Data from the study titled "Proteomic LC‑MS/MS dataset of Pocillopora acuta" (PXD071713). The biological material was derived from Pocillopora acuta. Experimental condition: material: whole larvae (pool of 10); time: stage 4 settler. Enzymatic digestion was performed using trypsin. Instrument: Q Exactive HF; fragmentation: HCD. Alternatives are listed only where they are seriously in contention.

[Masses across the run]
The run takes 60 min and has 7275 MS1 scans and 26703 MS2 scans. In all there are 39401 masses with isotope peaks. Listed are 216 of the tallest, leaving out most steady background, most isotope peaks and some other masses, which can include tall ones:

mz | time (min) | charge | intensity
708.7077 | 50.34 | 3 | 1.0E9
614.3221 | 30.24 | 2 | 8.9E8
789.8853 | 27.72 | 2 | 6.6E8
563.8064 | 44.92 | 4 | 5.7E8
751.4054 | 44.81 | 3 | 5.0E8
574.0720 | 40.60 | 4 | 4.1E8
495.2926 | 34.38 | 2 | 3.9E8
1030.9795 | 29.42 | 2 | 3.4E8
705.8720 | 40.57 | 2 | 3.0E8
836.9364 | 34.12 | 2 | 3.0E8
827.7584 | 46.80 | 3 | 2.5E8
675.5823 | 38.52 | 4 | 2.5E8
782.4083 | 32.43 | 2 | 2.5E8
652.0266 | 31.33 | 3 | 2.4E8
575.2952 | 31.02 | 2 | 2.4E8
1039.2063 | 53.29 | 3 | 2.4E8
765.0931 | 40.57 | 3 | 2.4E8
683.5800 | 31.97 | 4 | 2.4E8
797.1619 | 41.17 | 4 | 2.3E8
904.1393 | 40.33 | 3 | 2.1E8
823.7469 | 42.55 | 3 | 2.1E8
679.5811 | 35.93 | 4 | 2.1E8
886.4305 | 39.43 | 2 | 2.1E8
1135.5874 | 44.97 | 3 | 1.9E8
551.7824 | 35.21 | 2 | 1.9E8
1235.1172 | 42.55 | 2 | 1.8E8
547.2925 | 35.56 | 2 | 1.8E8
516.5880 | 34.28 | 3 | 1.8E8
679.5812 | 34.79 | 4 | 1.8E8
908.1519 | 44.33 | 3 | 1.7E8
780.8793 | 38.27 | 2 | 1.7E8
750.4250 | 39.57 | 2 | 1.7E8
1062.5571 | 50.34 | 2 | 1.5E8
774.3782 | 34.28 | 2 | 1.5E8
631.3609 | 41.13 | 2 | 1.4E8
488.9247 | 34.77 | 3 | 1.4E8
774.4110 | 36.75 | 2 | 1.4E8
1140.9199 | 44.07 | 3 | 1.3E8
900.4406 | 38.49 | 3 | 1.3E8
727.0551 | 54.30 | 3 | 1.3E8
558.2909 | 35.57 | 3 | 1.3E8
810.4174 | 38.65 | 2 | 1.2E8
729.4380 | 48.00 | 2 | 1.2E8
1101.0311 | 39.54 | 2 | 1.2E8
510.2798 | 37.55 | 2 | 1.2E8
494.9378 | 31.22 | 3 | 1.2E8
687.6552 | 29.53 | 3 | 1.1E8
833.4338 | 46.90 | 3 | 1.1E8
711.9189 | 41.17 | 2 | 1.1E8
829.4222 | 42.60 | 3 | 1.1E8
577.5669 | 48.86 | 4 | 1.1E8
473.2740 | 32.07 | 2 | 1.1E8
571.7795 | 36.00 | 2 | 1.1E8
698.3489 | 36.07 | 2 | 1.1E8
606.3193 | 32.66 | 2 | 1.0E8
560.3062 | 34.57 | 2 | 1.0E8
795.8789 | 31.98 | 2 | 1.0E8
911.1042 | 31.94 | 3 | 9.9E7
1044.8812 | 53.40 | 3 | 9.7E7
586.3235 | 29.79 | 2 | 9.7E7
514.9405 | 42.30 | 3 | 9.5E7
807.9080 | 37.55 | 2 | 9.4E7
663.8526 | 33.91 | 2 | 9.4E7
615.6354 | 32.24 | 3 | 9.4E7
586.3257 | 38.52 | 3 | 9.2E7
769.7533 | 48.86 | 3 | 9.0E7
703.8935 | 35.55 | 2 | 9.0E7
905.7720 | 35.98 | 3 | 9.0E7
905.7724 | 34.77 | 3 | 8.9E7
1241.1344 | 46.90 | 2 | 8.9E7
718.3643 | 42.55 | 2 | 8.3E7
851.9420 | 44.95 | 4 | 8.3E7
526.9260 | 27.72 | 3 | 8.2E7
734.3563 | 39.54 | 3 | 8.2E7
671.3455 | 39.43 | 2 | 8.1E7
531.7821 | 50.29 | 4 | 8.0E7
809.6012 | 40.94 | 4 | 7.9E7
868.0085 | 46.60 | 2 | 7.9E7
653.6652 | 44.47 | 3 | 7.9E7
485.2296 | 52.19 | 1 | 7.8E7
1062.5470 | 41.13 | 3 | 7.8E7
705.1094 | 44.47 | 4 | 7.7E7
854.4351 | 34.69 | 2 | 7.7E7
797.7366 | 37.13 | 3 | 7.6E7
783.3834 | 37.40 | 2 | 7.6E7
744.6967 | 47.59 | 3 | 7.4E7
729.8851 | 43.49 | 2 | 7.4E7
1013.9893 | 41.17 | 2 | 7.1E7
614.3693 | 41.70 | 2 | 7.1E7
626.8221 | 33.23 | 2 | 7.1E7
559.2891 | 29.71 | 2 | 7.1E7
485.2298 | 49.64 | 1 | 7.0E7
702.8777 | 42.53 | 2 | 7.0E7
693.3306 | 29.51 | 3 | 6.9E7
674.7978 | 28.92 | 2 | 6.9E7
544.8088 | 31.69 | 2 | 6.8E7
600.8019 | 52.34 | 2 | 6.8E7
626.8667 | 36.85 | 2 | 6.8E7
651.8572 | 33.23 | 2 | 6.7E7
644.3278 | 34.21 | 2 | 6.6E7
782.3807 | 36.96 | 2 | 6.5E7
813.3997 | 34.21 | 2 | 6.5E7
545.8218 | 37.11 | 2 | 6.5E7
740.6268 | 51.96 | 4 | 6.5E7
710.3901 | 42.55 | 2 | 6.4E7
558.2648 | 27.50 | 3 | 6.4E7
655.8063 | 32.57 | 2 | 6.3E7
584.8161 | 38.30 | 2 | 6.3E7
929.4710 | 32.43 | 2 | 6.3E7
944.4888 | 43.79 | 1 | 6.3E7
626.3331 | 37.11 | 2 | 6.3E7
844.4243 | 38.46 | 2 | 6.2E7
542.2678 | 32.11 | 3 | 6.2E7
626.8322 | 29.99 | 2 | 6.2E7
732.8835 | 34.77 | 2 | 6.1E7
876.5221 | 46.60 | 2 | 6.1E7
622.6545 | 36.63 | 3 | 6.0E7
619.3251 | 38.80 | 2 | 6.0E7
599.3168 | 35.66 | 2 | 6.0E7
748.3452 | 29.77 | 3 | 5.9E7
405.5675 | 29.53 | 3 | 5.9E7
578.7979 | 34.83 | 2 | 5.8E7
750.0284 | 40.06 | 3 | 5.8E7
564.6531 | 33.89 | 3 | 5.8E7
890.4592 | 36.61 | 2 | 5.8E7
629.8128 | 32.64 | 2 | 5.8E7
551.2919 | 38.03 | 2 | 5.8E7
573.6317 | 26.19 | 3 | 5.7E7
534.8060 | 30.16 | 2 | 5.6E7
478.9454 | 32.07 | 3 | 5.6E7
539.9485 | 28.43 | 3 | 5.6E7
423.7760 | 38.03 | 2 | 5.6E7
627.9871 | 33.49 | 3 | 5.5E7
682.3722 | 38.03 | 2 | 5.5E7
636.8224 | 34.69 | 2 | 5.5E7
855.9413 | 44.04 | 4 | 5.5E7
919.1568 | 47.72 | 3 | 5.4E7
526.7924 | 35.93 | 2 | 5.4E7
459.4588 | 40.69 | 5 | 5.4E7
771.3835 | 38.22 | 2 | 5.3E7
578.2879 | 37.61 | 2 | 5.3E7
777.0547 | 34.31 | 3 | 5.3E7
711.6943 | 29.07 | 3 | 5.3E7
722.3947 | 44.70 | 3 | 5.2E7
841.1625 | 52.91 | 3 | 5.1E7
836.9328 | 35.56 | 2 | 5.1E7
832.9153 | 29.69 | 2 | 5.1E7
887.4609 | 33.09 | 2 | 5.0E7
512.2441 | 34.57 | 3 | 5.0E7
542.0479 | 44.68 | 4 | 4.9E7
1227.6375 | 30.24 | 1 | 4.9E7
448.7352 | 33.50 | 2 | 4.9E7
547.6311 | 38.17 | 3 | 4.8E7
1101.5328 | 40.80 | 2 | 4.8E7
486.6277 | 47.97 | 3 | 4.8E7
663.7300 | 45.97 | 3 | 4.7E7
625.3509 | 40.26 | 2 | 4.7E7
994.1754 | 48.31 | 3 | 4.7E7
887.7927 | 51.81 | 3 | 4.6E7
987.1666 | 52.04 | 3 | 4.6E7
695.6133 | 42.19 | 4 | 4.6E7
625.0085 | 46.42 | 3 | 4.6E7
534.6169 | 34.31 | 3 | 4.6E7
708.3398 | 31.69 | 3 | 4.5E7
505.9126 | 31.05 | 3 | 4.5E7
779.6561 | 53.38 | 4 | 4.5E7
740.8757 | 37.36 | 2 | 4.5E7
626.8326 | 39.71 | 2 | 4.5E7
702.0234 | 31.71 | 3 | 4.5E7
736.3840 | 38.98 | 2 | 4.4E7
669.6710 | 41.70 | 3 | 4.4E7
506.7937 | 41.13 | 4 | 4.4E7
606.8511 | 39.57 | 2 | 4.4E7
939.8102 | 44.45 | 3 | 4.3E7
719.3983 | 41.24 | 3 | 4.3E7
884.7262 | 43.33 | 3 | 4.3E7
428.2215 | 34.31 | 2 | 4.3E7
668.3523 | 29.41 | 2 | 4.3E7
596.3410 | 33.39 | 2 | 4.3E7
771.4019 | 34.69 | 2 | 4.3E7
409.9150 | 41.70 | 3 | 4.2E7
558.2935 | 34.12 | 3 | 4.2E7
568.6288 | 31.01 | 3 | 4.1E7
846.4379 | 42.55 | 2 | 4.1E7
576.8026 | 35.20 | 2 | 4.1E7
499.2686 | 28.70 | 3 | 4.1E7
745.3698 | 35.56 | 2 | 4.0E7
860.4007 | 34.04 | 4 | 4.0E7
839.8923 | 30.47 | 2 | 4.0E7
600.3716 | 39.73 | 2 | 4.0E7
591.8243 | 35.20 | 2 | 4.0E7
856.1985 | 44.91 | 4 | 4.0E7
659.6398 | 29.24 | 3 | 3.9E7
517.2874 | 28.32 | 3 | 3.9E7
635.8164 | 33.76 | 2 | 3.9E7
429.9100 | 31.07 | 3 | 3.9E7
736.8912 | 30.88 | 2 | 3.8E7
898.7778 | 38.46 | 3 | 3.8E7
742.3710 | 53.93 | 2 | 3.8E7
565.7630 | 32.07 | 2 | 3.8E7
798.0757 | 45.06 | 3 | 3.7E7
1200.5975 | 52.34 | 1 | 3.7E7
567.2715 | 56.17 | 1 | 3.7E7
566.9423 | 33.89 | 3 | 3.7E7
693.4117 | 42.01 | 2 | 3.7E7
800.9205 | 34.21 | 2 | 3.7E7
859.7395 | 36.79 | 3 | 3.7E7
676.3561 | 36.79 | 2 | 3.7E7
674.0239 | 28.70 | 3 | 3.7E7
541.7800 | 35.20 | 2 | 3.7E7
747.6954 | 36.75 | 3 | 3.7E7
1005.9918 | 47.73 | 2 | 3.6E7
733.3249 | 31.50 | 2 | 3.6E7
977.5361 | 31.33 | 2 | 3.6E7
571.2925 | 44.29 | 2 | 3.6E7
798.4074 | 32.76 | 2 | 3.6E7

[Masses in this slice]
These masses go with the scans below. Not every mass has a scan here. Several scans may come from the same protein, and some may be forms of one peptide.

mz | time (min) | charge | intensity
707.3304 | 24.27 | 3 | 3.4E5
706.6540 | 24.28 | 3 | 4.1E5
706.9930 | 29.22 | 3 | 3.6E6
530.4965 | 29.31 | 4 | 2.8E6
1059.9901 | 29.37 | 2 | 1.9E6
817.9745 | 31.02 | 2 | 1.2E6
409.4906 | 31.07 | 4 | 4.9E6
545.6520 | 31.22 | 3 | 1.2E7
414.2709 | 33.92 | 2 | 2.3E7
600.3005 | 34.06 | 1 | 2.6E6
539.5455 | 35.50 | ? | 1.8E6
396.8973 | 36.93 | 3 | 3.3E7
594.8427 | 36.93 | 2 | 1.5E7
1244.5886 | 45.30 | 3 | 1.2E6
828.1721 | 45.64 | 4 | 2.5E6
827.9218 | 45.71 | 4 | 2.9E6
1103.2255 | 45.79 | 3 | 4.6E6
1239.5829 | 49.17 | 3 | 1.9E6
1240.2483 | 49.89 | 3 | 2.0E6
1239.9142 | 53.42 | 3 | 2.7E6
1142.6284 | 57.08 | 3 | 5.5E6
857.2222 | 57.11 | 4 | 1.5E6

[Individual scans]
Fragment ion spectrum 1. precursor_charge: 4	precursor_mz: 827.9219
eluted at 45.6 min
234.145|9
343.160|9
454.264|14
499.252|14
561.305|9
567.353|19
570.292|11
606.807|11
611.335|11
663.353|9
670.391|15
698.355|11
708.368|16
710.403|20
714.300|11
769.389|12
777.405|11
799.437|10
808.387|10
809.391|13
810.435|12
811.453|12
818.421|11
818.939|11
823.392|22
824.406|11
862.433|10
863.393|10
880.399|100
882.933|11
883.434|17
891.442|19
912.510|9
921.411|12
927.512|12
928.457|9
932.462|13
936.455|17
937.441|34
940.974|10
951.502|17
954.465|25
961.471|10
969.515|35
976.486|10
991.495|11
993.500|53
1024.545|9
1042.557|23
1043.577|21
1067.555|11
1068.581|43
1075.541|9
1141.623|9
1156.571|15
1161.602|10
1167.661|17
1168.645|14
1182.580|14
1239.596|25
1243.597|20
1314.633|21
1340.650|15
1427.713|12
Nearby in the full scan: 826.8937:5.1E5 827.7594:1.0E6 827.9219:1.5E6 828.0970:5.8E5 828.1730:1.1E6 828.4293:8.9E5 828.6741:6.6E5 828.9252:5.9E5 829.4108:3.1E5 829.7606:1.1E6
Top candidate: VLHNFVTTGVVNQENEVIASYIGDFNNVSK isolated at M+1
Reliability: very high
Peak labels: 234.145 [y(2)], 343.160 [NEV internal], 561.305 [y(5)], 611.335 [b(5)], 708.368 [y(6)], 710.403 [b(6)], 811.453 [b(7)], 818.421 [b(15)-NH3(2+)], 823.392 [y(7)], 863.393 [y(8)-NH3], 880.399 [y(8)], 882.933 [b(16)-NH3(2+)], 883.434 [b(16)-NH3(2+)+i], 891.442 [b(16)(2+)], 912.510 [b(8)], 932.462 [b(17)-NH3(2+)], 940.974 [b(17)(2+)], 951.502 [b(9)-H2O], 969.515 [b(9)], 976.486 [y(9)-NH3], 993.500 [y(9)], 1024.545 [b(19)-NH3(2+)], 1067.555 [b(20)-H2O(2+)], 1068.581 [b(10)], 1156.571 [y(10)], 1167.661 [b(11)], 1243.597 [y(11)], 1314.633 [y(12)], 1340.650 [y(25)-NH3(2+)], 1427.713 [y(13)]

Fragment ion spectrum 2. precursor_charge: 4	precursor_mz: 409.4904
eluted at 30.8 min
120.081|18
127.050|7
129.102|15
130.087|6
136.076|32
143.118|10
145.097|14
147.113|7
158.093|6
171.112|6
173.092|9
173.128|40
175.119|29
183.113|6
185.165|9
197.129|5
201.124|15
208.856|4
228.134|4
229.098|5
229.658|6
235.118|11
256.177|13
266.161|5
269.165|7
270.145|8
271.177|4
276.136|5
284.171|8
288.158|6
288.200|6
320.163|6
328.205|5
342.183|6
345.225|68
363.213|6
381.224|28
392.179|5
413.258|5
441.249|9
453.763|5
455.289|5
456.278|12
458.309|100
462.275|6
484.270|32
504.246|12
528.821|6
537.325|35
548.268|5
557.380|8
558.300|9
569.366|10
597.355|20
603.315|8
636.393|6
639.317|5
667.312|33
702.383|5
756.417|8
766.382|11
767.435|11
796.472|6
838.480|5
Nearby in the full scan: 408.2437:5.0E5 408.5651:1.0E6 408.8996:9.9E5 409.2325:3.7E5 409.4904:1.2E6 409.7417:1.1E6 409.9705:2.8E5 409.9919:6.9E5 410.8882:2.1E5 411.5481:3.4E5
Top candidate: RVPMIVTASSLVPHK
Reliability: very high
Peak labels: 120.081 [b(2)-NH3(2+)], 129.102 [y(1)-H2O], 130.087 [y(1)-NH3], 147.113 [y(1)], 256.177 [b(2)], 266.161 [y(2)-H2O], 284.171 [y(2)], 363.213 [y(3)-H2O], 381.224 [y(3)], 456.278 [a(4)], 484.270 [b(4)], 597.355 [b(5)], 767.435 [y(7)], 838.480 [y(8)]
Another precursor seems to contribute: M(+15.99)KLDYVLGLR, 3+, precursor 408.57. Ions: 175.119 [y(1)], 276.136 [b(2)], 345.225 [y(3)], 458.309 [y(4)], 504.246 [b(4)], 557.380 [y(5)], 667.312 [b(5)], 766.382 [b(6)]

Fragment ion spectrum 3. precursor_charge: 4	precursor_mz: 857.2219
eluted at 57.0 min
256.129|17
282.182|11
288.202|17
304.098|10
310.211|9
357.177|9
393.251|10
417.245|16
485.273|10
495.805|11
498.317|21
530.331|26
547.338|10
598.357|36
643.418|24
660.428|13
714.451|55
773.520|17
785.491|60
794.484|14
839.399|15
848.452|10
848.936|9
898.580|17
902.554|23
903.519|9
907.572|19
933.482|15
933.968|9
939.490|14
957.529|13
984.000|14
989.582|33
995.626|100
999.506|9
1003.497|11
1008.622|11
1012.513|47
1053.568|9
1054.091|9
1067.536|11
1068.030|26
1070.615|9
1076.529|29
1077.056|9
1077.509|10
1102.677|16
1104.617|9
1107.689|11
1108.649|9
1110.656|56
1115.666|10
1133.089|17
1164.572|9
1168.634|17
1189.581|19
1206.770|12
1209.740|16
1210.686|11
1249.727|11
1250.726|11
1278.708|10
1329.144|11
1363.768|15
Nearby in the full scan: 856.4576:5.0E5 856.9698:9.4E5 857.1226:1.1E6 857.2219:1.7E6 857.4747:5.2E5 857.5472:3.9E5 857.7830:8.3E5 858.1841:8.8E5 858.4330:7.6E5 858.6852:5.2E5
Top candidate: LKNEIPVITVVSVM(+15.99)GTTEESAVDPLAAILELR isolated at M+2
Reliability: very high
Peak labels: 282.182 [PLA internal], 288.202 [y(2)], 310.211 [IPV internal], 357.177 [NEI internal], 393.251 [y(7)(2+)], 417.245 [y(3)], 485.273 [b(4)], 495.805 [b(9)-H2O(2+)], 498.317 [y(9)(2+)], 530.331 [y(4)], 598.357 [b(5)], 643.418 [y(5)], 714.451 [y(6)], 785.491 [y(7)], 794.484 [b(7)], 898.580 [y(8)], 907.572 [b(8)], 995.626 [y(9)], 1008.622 [b(9)], 1107.689 [b(10)], 1110.656 [y(10)], 1209.740 [y(11)]

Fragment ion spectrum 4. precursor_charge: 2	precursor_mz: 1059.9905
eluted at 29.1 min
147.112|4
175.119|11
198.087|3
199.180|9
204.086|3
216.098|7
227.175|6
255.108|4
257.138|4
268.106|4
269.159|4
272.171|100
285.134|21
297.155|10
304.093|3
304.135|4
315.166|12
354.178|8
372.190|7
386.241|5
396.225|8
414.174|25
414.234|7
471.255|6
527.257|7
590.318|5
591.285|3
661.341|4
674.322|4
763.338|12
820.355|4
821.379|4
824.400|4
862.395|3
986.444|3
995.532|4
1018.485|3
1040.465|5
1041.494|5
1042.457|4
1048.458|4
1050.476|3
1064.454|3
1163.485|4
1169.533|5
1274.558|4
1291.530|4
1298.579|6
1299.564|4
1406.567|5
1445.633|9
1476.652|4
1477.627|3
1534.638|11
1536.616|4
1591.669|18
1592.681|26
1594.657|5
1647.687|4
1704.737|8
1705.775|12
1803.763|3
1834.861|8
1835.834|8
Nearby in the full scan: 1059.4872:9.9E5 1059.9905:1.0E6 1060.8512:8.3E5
Top candidate: FHEIFFEESEYAGEKEK
Reliability: very high
Peak labels: 147.112 [y(1)], 257.138 [a(2)], 285.134 [b(2)], 297.155 [GEK-H2O internal], 315.166 [GEK internal], 386.241 [y(3)-H2O], 414.174 [b(3)], 527.257 [b(4)], 590.318 [y(5)], 661.341 [y(6)], 674.322 [b(5)], 821.379 [b(6)], 824.400 [y(7)], 986.444 [y(16)(2+)], 1040.465 [y(9)], 1169.533 [y(10)], 1298.579 [y(11)], 1445.633 [y(12)], 1592.681 [y(13)], 1705.775 [y(14)], 1834.861 [y(15)]

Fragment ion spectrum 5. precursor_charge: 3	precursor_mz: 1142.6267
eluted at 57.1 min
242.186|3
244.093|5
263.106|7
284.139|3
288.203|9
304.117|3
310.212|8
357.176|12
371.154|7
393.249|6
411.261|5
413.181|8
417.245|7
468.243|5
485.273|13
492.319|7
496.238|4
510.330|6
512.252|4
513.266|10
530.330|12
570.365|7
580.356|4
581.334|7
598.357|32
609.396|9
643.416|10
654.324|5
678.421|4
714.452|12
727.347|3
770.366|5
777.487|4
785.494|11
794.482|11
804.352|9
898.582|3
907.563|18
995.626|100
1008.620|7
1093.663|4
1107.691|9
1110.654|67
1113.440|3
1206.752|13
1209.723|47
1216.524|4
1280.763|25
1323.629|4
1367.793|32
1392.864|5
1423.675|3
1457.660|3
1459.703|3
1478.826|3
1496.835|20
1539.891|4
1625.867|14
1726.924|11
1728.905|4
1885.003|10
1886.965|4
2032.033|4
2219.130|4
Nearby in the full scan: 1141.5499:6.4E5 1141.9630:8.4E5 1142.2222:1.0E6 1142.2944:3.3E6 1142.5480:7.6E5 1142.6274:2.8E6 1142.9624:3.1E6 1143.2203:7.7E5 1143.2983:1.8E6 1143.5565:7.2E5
Top candidate: LKNEIPVITVVSVM(+15.99)GTTEESAVDPLAAILELR isolated at M+2
Reliability: very high
Peak labels: 242.186 [b(2)], 244.093 [NE internal], 288.203 [y(2)], 310.212 [IPV internal], 357.176 [NEI internal], 393.249 [y(7)(2+)], 411.261 [PVIT internal], 417.245 [y(3)], 468.243 [b(4)-NH3], 485.273 [b(4)], 510.330 [PVITV internal], 530.330 [y(4)], 570.365 [a(5)], 581.334 [b(5)-NH3], 598.357 [b(5)], 609.396 [PVITVV internal], 643.416 [y(5)], 714.452 [y(6)], 785.494 [y(7)], 794.482 [b(7)], 898.582 [y(8)], 907.563 [b(8)], 995.626 [y(9)], 1008.620 [b(9)], 1107.691 [b(10)], 1110.654 [y(10)], 1206.752 [b(11)], 1209.723 [y(11)], 1280.763 [y(12)], 1367.793 [y(13)], 1392.864 [b(13)], 1478.826 [y(14)-H2O], 1496.835 [y(14)], 1539.891 [b(14)], 1625.867 [y(15)], 1726.924 [y(16)], 1885.003 [y(18)], 2032.033 [y(19)]

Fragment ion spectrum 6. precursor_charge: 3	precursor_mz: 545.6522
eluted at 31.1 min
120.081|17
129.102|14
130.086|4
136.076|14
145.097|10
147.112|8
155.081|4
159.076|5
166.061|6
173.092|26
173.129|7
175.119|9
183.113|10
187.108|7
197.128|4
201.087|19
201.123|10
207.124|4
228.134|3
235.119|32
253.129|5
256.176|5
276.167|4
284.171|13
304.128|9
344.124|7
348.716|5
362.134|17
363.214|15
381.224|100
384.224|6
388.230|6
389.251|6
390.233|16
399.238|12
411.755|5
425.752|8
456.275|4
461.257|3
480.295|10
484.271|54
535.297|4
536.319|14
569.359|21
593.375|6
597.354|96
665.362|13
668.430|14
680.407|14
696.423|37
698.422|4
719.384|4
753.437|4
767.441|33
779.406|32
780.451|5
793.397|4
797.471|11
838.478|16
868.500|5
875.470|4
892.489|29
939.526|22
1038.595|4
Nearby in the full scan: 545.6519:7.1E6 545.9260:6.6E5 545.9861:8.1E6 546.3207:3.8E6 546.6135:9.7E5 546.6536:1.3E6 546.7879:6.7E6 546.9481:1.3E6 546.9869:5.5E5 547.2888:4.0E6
The same neutral mass as scan 2, at another charge and at about the same time. Shared peaks include scan 2's b(2), b(4), b(5), y(1), y(2), y(3), y(7) and y(8).
Top candidate: RVPMIVTASSLVPHK
Reliability: very high
Peak labels: 120.081 [b(2)-NH3(2+)], 129.102 [y(1)-H2O], 130.086 [y(1)-NH3], 145.097 [TA-CO internal], 147.112 [y(1)], 155.081 [TA-H2O internal], 159.076 [AS internal], 173.092 [TA internal], 173.129 [VT-CO internal], 183.113 [VT-H2O internal], 197.128 [VP internal], 201.123 [VT internal], 207.124 [PH-CO internal], 235.119 [PH internal], 256.176 [b(2)], 284.171 [y(2)], 348.716 [b(6)(2+)], 363.214 [y(3)-H2O], 381.224 [y(3)], 384.224 [y(7)(2+)], 390.233 [b(7)-H2O(2+)], 399.238 [b(7)(2+)], 425.752 [b(8)-H2O(2+)], 456.275 [a(4)], 461.257 [y(9)-H2O(2+)], 480.295 [y(4)], 484.271 [b(4)], 569.359 [a(5)], 593.375 [y(5)], 597.354 [b(5)], 668.430 [a(6)], 680.407 [y(6)], 696.423 [b(6)], 767.441 [y(7)], 780.451 [b(7)-NH3], 797.471 [b(7)], 838.478 [y(8)], 868.500 [b(8)], 939.526 [y(9)], 1038.595 [y(10)]

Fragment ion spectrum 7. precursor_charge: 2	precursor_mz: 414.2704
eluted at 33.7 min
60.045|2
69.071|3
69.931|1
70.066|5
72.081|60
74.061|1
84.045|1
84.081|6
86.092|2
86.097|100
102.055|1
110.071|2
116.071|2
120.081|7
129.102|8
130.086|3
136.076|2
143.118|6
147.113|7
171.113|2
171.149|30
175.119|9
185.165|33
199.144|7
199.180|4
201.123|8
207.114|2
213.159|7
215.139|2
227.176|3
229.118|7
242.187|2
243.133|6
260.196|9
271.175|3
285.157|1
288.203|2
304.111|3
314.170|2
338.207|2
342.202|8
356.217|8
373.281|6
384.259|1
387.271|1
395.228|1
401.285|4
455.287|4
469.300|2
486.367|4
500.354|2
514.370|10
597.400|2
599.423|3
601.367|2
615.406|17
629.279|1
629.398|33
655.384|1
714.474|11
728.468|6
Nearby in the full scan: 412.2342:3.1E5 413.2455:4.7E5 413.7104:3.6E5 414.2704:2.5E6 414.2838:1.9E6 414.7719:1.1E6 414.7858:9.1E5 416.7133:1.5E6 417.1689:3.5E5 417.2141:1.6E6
Top candidate: VVDLLLR
Reliability: very high
Peak labels: 72.081 [immonium V], 86.097 [immonium L/I], 171.149 [a(2)], 175.119 [y(1)], 199.144 [b(2)], 199.180 [LL-CO internal], 201.123 [DL-CO internal], 227.176 [LL internal], 229.118 [DL internal], 271.175 [y(2)-NH3], 288.203 [y(2)], 314.170 [b(3)], 342.202 [DLL internal], 384.259 [y(3)-NH3], 401.285 [y(3)], 455.287 [DLLL internal], 514.370 [y(4)], 629.398 [y(5)], 728.468 [y(6)]

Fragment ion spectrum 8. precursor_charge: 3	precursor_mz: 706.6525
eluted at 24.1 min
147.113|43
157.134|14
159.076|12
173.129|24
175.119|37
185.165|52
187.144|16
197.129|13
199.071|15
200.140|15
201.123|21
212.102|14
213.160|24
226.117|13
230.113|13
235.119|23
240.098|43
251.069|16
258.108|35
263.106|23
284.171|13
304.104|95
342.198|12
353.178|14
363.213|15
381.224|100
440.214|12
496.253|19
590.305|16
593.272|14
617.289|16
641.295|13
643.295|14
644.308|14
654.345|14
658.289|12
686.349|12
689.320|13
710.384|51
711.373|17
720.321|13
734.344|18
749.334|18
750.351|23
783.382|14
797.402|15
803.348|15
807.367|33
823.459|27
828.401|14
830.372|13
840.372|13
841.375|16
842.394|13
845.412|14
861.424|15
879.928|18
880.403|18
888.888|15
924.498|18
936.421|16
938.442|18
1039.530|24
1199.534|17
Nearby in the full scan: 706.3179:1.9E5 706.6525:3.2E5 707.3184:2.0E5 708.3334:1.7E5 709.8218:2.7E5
Top candidate: EQLSAM(+15.99)DQC(+57.02)DTITIDPHK
Reliability: very high
Peak labels: 147.113 [y(1)], 230.113 [a(2)], 240.098 [b(2)-H2O], 258.108 [b(2)], 284.171 [y(2)], 353.178 [b(3)-H2O], 363.213 [y(3)-H2O], 381.224 [y(3)], 440.214 [b(4)-H2O], 496.253 [y(4)], 658.289 [b(6)-H2O], 710.384 [y(6)], 823.459 [y(7)], 924.498 [y(8)], 1039.530 [y(9)]

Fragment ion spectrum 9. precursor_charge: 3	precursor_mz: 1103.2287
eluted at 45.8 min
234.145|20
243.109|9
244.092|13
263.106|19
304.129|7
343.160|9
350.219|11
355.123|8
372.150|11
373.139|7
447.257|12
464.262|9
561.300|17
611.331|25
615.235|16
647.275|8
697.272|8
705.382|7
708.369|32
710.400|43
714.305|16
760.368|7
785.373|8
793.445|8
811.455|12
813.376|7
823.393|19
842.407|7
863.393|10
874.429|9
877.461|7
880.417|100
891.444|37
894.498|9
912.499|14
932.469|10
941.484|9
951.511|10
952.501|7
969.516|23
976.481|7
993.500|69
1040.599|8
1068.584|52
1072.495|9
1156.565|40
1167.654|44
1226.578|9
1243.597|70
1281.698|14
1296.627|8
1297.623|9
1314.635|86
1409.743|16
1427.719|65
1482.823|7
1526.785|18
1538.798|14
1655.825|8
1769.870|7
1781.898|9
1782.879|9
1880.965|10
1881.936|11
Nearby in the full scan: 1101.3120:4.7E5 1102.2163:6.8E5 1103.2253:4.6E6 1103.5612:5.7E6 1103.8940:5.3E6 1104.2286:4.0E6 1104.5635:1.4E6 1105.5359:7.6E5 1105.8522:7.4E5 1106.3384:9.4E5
Top candidate: VLHNFVTTGVVNQENEVIASYIGDFNNVSK
Reliability: very high
Peak labels: 234.145 [y(2)], 243.109 [NQ internal], 244.092 [EN internal], 263.106 [DF internal], 343.160 [NEV internal], 350.219 [b(3)], 372.150 [NQE internal], 447.257 [y(4)], 464.262 [b(4)], 561.300 [y(5)], 611.331 [b(5)], 705.382 [b(13)(2+)], 708.369 [y(6)], 710.400 [b(6)], 811.455 [b(7)], 823.393 [y(7)], 863.393 [y(8)-NH3], 880.417 [y(8)], 891.444 [b(16)(2+)], 912.499 [b(8)], 932.469 [b(17)-NH3(2+)], 951.511 [b(9)-H2O], 969.516 [b(9)], 976.481 [y(9)-NH3], 993.500 [y(9)], 1068.584 [b(10)], 1156.565 [y(10)], 1167.654 [b(11)], 1226.578 [y(11)-NH3], 1243.597 [y(11)], 1281.698 [b(12)], 1296.627 [y(12)-H2O], 1297.623 [y(12)-H2O+i], 1314.635 [y(12)], 1409.743 [b(13)], 1427.719 [y(13)], 1526.785 [y(14)], 1538.798 [b(14)], 1655.825 [y(15)], 1769.870 [y(16)], 1781.898 [b(16)], 1880.965 [b(17)]

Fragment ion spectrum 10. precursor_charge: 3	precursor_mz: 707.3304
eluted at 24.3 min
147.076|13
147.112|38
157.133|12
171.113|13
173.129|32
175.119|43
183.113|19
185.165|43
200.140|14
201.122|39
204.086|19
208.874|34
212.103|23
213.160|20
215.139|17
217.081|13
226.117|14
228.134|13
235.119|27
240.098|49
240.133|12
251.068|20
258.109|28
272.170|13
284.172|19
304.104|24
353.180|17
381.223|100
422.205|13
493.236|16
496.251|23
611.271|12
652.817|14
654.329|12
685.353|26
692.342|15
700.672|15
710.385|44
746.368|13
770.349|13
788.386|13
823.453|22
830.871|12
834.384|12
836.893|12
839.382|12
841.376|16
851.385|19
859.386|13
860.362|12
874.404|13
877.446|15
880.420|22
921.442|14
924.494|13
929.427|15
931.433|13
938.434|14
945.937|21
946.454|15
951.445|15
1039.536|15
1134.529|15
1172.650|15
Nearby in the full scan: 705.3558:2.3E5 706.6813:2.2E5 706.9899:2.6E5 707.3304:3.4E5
Top candidate: EQLSAM(+15.99)DQC(+57.02)DTITIDPHK isolated at M+2
Reliability: high
Peak labels: 147.112 [y(1)], 240.098 [b(2)-H2O], 258.109 [b(2)], 284.172 [y(2)], 353.180 [b(3)-H2O], 381.223 [y(3)], 496.251 [y(4)], 710.385 [y(6)], 823.453 [y(7)], 830.871 [y(14)(2+)], 1039.536 [y(9)]

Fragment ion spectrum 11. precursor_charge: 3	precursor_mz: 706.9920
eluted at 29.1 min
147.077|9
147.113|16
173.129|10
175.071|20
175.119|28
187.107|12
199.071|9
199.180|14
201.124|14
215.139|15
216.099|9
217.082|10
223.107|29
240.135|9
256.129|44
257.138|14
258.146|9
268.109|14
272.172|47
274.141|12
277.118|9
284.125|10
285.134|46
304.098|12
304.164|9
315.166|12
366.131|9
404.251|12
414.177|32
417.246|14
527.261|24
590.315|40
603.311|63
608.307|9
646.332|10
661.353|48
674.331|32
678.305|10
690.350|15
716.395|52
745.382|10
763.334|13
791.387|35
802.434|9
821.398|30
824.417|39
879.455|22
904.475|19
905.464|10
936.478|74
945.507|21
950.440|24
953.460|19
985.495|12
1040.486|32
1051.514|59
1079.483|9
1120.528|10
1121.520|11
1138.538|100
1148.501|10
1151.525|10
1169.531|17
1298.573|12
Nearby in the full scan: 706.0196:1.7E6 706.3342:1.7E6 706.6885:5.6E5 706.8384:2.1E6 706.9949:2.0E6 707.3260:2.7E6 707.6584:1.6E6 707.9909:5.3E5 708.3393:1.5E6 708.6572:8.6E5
The same neutral mass as scan 4, in a different charge state and at about the same time. The peaks in common include that scan's b(6), y(1), y(5), y(6), y(7), y(9), y(10) and y(11).
Top candidate: FHEIFFEESEYAGEKEK
Reliability: very high
Peak labels: 147.113 [y(1)], 257.138 [a(2)], 258.146 [y(2)-H2O], 285.134 [b(2)], 315.166 [GEK internal], 404.251 [y(3)], 414.177 [b(3)], 527.261 [b(4)], 590.315 [y(5)], 646.332 [a(5)], 661.353 [y(6)], 674.331 [b(5)], 821.398 [b(6)], 824.417 [y(7)], 950.440 [b(7)], 953.460 [y(8)], 1040.486 [y(9)], 1079.483 [b(8)], 1148.501 [b(9)-H2O], 1151.525 [y(10)-H2O], 1169.531 [y(10)], 1298.573 [y(11)]

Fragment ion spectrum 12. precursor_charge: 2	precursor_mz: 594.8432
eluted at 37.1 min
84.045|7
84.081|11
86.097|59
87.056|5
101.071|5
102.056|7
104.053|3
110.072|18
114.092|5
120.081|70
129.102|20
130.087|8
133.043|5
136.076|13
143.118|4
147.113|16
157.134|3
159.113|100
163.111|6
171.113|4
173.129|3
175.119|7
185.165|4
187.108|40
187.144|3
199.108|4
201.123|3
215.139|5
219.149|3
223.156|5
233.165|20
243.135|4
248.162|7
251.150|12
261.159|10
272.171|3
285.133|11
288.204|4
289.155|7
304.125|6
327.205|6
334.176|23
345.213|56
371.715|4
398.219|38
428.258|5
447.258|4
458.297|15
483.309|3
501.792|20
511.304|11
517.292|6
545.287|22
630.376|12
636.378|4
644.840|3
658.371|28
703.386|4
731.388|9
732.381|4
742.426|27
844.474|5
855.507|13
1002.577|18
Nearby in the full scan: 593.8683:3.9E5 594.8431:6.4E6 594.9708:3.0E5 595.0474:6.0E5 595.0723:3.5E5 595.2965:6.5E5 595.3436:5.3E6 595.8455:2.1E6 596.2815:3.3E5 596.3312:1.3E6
Top candidate: SVFLFHIPTK
Reliability: very high
Peak labels: 84.081 [immonium K-NH3], 86.097 [immonium L/I], 110.072 [immonium H], 120.081 [immonium F], 129.102 [y(1)-H2O], 130.087 [y(1)-NH3], 147.113 [y(1)], 159.113 [a(2)], 171.113 [PT-CO internal], 187.108 [b(2)], 199.108 [PT internal], 223.156 [HI-CO internal], 233.165 [FL-CO internal], 248.162 [y(2)], 251.150 [HI internal], 261.159 [FL internal], 285.133 [FH internal], 327.205 [y(3)-H2O], 334.176 [b(3)], 345.213 [y(3)], 371.715 [y(6)(2+)], 398.219 [LFH internal], 428.258 [y(7)(2+)], 447.258 [b(4)], 458.297 [y(4)], 501.792 [y(8)(2+)], 511.304 [LFHI internal], 545.287 [FLFH internal], 731.388 [b(6)], 742.426 [y(6)], 844.474 [b(7)], 855.507 [y(7)], 1002.577 [y(8)]

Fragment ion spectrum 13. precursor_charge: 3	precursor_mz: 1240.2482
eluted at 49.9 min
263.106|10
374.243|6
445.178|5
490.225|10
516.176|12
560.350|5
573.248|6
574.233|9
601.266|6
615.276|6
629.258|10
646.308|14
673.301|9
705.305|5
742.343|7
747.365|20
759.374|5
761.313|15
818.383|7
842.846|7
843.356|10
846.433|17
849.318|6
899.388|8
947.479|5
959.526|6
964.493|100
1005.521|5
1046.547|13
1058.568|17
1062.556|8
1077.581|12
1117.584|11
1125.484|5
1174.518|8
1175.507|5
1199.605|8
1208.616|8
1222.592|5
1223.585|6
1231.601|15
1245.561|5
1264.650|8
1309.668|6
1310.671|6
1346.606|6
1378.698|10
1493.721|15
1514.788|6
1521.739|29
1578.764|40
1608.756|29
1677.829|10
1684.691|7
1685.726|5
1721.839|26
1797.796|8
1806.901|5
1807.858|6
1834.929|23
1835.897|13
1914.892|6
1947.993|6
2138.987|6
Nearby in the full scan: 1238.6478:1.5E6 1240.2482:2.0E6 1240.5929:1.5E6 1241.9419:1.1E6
Top candidate: SN(+0.98)EELVKDEEAM(+15.99)EYLLEVGPDTMIPC(+57.02)FSVNLK isolated at M+2
Reliability: high
Peak labels: 374.243 [y(3)], 445.178 [PDTM internal], 560.350 [y(5)], 574.233 [b(5)], 673.301 [b(6)], 705.305 [PC(+57.02)FSVN internal], 761.313 [b(13)(2+)], 842.846 [b(14)(2+)], 899.388 [b(15)(2+)], 947.479 [y(8)-NH3], 964.493 [y(8)], 1077.581 [y(9)], 1174.518 [b(10)], 1208.616 [y(10)], 1245.561 [b(11)], 1309.668 [y(11)], 1310.671 [y(11)+i], 1521.739 [y(13)], 1578.764 [y(14)], 1677.829 [y(15)], 1684.691 [b(14)], 1797.796 [b(15)], 1806.901 [y(16)], 2138.987 [b(18)]

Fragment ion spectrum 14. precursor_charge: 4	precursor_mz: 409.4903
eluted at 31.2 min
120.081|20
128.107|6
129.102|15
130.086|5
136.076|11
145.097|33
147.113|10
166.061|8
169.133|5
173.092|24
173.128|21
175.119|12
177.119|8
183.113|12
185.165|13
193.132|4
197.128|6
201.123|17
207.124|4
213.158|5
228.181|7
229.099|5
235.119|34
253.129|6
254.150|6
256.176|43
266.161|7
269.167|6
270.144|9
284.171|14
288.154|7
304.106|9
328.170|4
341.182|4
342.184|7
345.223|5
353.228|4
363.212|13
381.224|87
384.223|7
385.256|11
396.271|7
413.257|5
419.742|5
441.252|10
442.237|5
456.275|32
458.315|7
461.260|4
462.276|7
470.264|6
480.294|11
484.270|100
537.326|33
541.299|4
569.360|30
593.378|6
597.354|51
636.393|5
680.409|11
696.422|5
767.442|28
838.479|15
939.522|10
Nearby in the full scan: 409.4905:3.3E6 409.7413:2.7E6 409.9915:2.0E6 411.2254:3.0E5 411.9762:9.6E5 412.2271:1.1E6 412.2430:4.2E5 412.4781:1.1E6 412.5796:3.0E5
The same precursor as scan 2 and at about the same time. Shared peaks include scan 2's b(2), b(4), b(5), y(1), y(2), y(3), y(7) and y(8).
Top candidate: RVPMIVTASSLVPHK
Reliability: very high
Peak labels: 120.081 [b(2)-NH3(2+)], 129.102 [y(1)-H2O], 130.086 [y(1)-NH3], 145.097 [TA-CO internal], 147.113 [y(1)], 169.133 [VP-CO internal], 173.092 [TA internal], 173.128 [VT-CO internal], 177.119 [b(3)(2+)], 183.113 [VT-H2O internal], 185.165 [IV-CO internal], 197.128 [VP internal], 201.123 [VT internal], 207.124 [PH-CO internal], 213.158 [IV internal], 228.181 [a(2)], 229.099 [PM internal], 235.119 [PH internal], 256.176 [b(2)], 266.161 [y(2)-H2O], 270.144 [SSL-H2O internal], 284.171 [y(2)], 288.154 [SSL internal], 328.170 [VPM internal], 342.184 [PMI internal], 353.228 [b(3)], 363.212 [y(3)-H2O], 381.224 [y(3)], 384.223 [y(7)(2+)], 419.742 [y(8)(2+)], 441.252 [VPMI internal], 456.275 [a(4)], 461.260 [y(9)-H2O(2+)], 470.264 [y(9)(2+)], 480.294 [y(4)], 484.270 [b(4)], 569.360 [a(5)], 593.378 [y(5)], 597.354 [b(5)], 680.409 [y(6)], 696.422 [b(6)], 767.442 [y(7)], 838.479 [y(8)], 939.522 [y(9)]

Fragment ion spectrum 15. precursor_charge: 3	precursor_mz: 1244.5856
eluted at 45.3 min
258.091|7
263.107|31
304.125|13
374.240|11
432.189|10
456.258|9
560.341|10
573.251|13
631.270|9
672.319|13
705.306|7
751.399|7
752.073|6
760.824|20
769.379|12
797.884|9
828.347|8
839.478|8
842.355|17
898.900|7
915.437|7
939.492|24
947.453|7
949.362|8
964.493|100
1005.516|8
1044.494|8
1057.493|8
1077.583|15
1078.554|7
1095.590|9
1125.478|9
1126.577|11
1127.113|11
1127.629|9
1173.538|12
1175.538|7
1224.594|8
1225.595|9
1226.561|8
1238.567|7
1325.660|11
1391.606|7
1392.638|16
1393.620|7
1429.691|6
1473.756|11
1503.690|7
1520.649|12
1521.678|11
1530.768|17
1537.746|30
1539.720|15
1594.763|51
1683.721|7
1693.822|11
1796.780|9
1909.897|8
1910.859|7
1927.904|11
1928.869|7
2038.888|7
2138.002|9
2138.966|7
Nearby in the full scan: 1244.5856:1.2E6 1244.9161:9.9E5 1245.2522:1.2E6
Top candidate: SNEELVKDEEAM(+15.99)EYLLEVGPDTM(+15.99)IPC(+57.02)FSVNLK
Reliability: very high
Peak labels: 258.091 [PC(+57.02) internal], 374.240 [y(3)], 560.341 [y(5)], 573.251 [b(5)], 672.319 [b(6)], 705.306 [PC(+57.02)FSVN internal], 760.824 [b(13)(2+)], 769.379 [y(13)(2+)], 797.884 [y(14)(2+)], 842.355 [b(14)(2+)], 898.900 [b(15)(2+)], 915.437 [b(8)], 947.453 [y(8)-NH3], 964.493 [y(8)], 1044.494 [b(9)], 1077.583 [y(9)], 1173.538 [b(10)], 1224.594 [y(10)], 1225.595 [y(10)+i], 1226.561 [b(11)-H2O], 1238.567 [precursor-H2O(3+)], 1325.660 [y(11)], 1391.606 [b(12)], 1520.649 [b(13)], 1530.768 [y(14)-CH4SO], 1537.746 [y(13)], 1594.763 [y(14)], 1683.721 [b(14)], 1693.822 [y(15)], 1796.780 [b(15)], 1909.897 [b(16)], 2038.888 [b(17)], 2138.002 [b(18)]

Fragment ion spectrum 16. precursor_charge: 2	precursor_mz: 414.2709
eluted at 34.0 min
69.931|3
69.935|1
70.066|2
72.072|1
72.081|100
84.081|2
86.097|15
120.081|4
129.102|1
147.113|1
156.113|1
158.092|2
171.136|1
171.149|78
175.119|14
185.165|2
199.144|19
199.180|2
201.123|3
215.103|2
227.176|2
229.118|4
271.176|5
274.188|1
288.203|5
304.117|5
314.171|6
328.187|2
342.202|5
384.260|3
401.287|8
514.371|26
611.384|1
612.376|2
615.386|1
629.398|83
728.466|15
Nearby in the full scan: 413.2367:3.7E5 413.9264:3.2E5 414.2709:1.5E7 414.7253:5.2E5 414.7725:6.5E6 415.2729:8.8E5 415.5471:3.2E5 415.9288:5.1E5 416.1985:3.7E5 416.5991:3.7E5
Same precursor as scan 7 and at about the same time. The peaks in common include scan 7's b(2), b(3), y(1), y(2), y(3), y(4), y(5) and y(6).
Top candidate: VVDLLLR
Reliability: very high
Peak labels: 72.081 [immonium V], 86.097 [immonium L/I], 158.092 [y(1)-NH3], 171.149 [a(2)], 175.119 [y(1)], 199.144 [b(2)], 199.180 [LL-CO internal], 201.123 [DL-CO internal], 215.103 [VD internal], 227.176 [LL internal], 229.118 [DL internal], 271.176 [y(2)-NH3], 288.203 [y(2)], 314.171 [b(3)], 328.187 [VDL internal], 342.202 [DLL internal], 384.260 [y(3)-NH3], 401.287 [y(3)], 514.371 [y(4)], 611.384 [y(5)-H2O], 612.376 [y(5)-NH3], 629.398 [y(5)], 728.466 [y(6)]

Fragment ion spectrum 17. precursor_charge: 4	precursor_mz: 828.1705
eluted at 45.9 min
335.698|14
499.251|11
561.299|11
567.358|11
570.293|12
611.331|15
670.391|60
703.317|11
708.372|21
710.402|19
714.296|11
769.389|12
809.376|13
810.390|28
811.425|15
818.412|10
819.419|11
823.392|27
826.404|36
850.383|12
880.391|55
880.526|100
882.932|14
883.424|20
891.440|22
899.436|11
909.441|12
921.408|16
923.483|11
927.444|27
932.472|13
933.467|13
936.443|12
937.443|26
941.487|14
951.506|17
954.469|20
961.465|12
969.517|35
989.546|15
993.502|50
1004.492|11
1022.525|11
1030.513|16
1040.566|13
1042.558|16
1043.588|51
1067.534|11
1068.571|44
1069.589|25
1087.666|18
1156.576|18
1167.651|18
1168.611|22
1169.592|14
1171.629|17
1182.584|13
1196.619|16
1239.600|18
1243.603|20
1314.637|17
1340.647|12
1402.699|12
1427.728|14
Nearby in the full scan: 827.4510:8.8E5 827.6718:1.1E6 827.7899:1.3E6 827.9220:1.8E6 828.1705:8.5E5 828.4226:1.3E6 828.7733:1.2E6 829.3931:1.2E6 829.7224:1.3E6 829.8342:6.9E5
Top candidate: VLHNFVTTGVVNQENEVIASYIGDFNNVSK isolated at M+2
Reliability: moderate
Not ruled out: VLHNFVTTGVVNQEN(+0.98)EVIASYIGDFNNVSK isolated at M+1 (very low)
A deamidated peptide is hard to tell from a heavier isotope of the unmodified one.
Peak labels (best match): 561.299 [y(5)], 611.331 [b(5)], 708.372 [y(6)], 710.402 [b(6)], 818.412 [b(15)-NH3(2+)], 819.419 [y(15)-H2O(2+)], 823.392 [y(7)], 882.932 [b(16)-NH3(2+)], 891.440 [b(16)(2+)], 932.472 [b(17)-NH3(2+)], 951.506 [b(9)-H2O], 969.517 [b(9)], 993.502 [y(9)], 1067.534 [b(20)-H2O(2+)], 1068.571 [b(10)], 1156.576 [y(10)], 1167.651 [b(11)], 1243.603 [y(11)], 1314.637 [y(12)], 1340.647 [y(25)-NH3(2+)], 1427.728 [y(13)]

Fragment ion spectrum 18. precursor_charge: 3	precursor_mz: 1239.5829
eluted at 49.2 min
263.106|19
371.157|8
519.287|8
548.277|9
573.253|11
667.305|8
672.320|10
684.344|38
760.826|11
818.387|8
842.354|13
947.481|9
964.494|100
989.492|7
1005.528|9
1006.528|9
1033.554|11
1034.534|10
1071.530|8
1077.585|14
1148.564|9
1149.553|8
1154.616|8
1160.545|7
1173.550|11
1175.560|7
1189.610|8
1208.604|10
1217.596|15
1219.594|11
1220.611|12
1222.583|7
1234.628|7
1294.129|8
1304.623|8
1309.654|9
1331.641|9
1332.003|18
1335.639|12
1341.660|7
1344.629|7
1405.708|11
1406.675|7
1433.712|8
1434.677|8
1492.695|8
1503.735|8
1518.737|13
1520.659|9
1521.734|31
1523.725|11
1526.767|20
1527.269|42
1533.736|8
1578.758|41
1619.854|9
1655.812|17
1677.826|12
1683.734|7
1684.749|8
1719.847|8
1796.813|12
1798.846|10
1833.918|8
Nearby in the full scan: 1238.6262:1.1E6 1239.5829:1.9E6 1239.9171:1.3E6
Top candidate: SNEELVKDEEAM(+15.99)EYLLEVGPDTMIPC(+57.02)FSVNLK isolated at M+1
Reliability: high
Peak labels: 371.157 [GPDT internal], 573.253 [b(5)], 672.320 [b(6)], 760.826 [b(13)(2+)], 842.354 [b(14)(2+)], 947.481 [y(8)-NH3], 964.494 [y(8)], 1077.585 [y(9)], 1173.550 [b(10)], 1208.604 [y(10)], 1309.654 [y(11)], 1406.675 [y(12)-H2O], 1503.735 [y(13)-H2O], 1520.659 [b(13)], 1521.734 [y(13)], 1578.758 [y(14)], 1677.826 [y(15)], 1683.734 [b(14)], 1684.749 [b(14)+i], 1796.813 [b(15)]

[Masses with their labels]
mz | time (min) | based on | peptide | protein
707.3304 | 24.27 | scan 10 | EQLSAM(+15.99)DQC(+57.02)DTITIDPHK isolated at M+2 | Uncharacterized protein (A0AAU9WU19)
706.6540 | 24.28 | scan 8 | EQLSAM(+15.99)DQC(+57.02)DTITIDPHK | Uncharacterized protein (A0AAU9WU19)
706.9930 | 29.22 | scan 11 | FHEIFFEESEYAGEKEK | Uncharacterized protein (A0AAU9WU19)
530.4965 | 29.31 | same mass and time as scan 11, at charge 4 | FHEIFFEESEYAGEKEK | Uncharacterized protein (A0AAU9WU19)
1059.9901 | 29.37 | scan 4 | FHEIFFEESEYAGEKEK | Uncharacterized protein (A0AAU9WU19)
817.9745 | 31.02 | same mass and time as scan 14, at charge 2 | RVPMIVTASSLVPHK | Uncharacterized protein (A0AAU9WU19)
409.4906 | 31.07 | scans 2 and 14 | RVPMIVTASSLVPHK | Uncharacterized protein (A0AAU9WU19)
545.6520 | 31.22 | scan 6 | RVPMIVTASSLVPHK | Uncharacterized protein (A0AAU9WU19)
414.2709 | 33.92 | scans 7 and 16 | VVDLLLR | Uncharacterized protein (A0AAU9WU19)
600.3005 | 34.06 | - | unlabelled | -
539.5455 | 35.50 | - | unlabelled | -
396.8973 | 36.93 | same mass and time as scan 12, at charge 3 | SVFLFHIPTK | Uncharacterized protein (A0AAU9WU19)
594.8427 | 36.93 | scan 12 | SVFLFHIPTK | Uncharacterized protein (A0AAU9WU19)
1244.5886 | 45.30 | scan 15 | SNEELVKDEEAM(+15.99)EYLLEVGPDTM(+15.99)IPC(+57.02)FSVNLK | Uncharacterized protein (A0AAU9WU19)
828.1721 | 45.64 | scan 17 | VLHNFVTTGVVNQENEVIASYIGDFNNVSK isolated at M+2 (uncertain) | Uncharacterized protein (A0AAU9WU19)
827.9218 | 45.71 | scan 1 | VLHNFVTTGVVNQENEVIASYIGDFNNVSK isolated at M+1 | Uncharacterized protein (A0AAU9WU19)
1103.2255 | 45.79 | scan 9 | VLHNFVTTGVVNQENEVIASYIGDFNNVSK | Uncharacterized protein (A0AAU9WU19)
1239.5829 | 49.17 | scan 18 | SNEELVKDEEAM(+15.99)EYLLEVGPDTMIPC(+57.02)FSVNLK isolated at M+1 | Uncharacterized protein (A0AAU9WU19)
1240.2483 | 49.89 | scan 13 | SN(+0.98)EELVKDEEAM(+15.99)EYLLEVGPDTMIPC(+57.02)FSVNLK isolated at M+2 | Uncharacterized protein (A0AAU9WU19)
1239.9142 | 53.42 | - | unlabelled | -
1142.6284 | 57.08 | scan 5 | LKNEIPVITVVSVM(+15.99)GTTEESAVDPLAAILELR isolated at M+2 | Uncharacterized protein (A0AAU9WU19)
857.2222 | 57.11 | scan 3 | LKNEIPVITVVSVM(+15.99)GTTEESAVDPLAAILELR isolated at M+2 | Uncharacterized protein (A0AAU9WU19)

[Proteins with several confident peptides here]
- Scans 1, 2, 3, 4, 5, 6, 7, 8, 9, 10, 11, 12, 13, 14, 15, 16, 17 and 18: 8 peptides of Uncharacterized protein (PMEA_00012008, A0AAU9WU19, Pocillopora meandrina). These scans cover residues 359-390, 443-460, 588-619, 649-663, 726-755, 800-816, 867-876 and 898-904 of its 963 residues.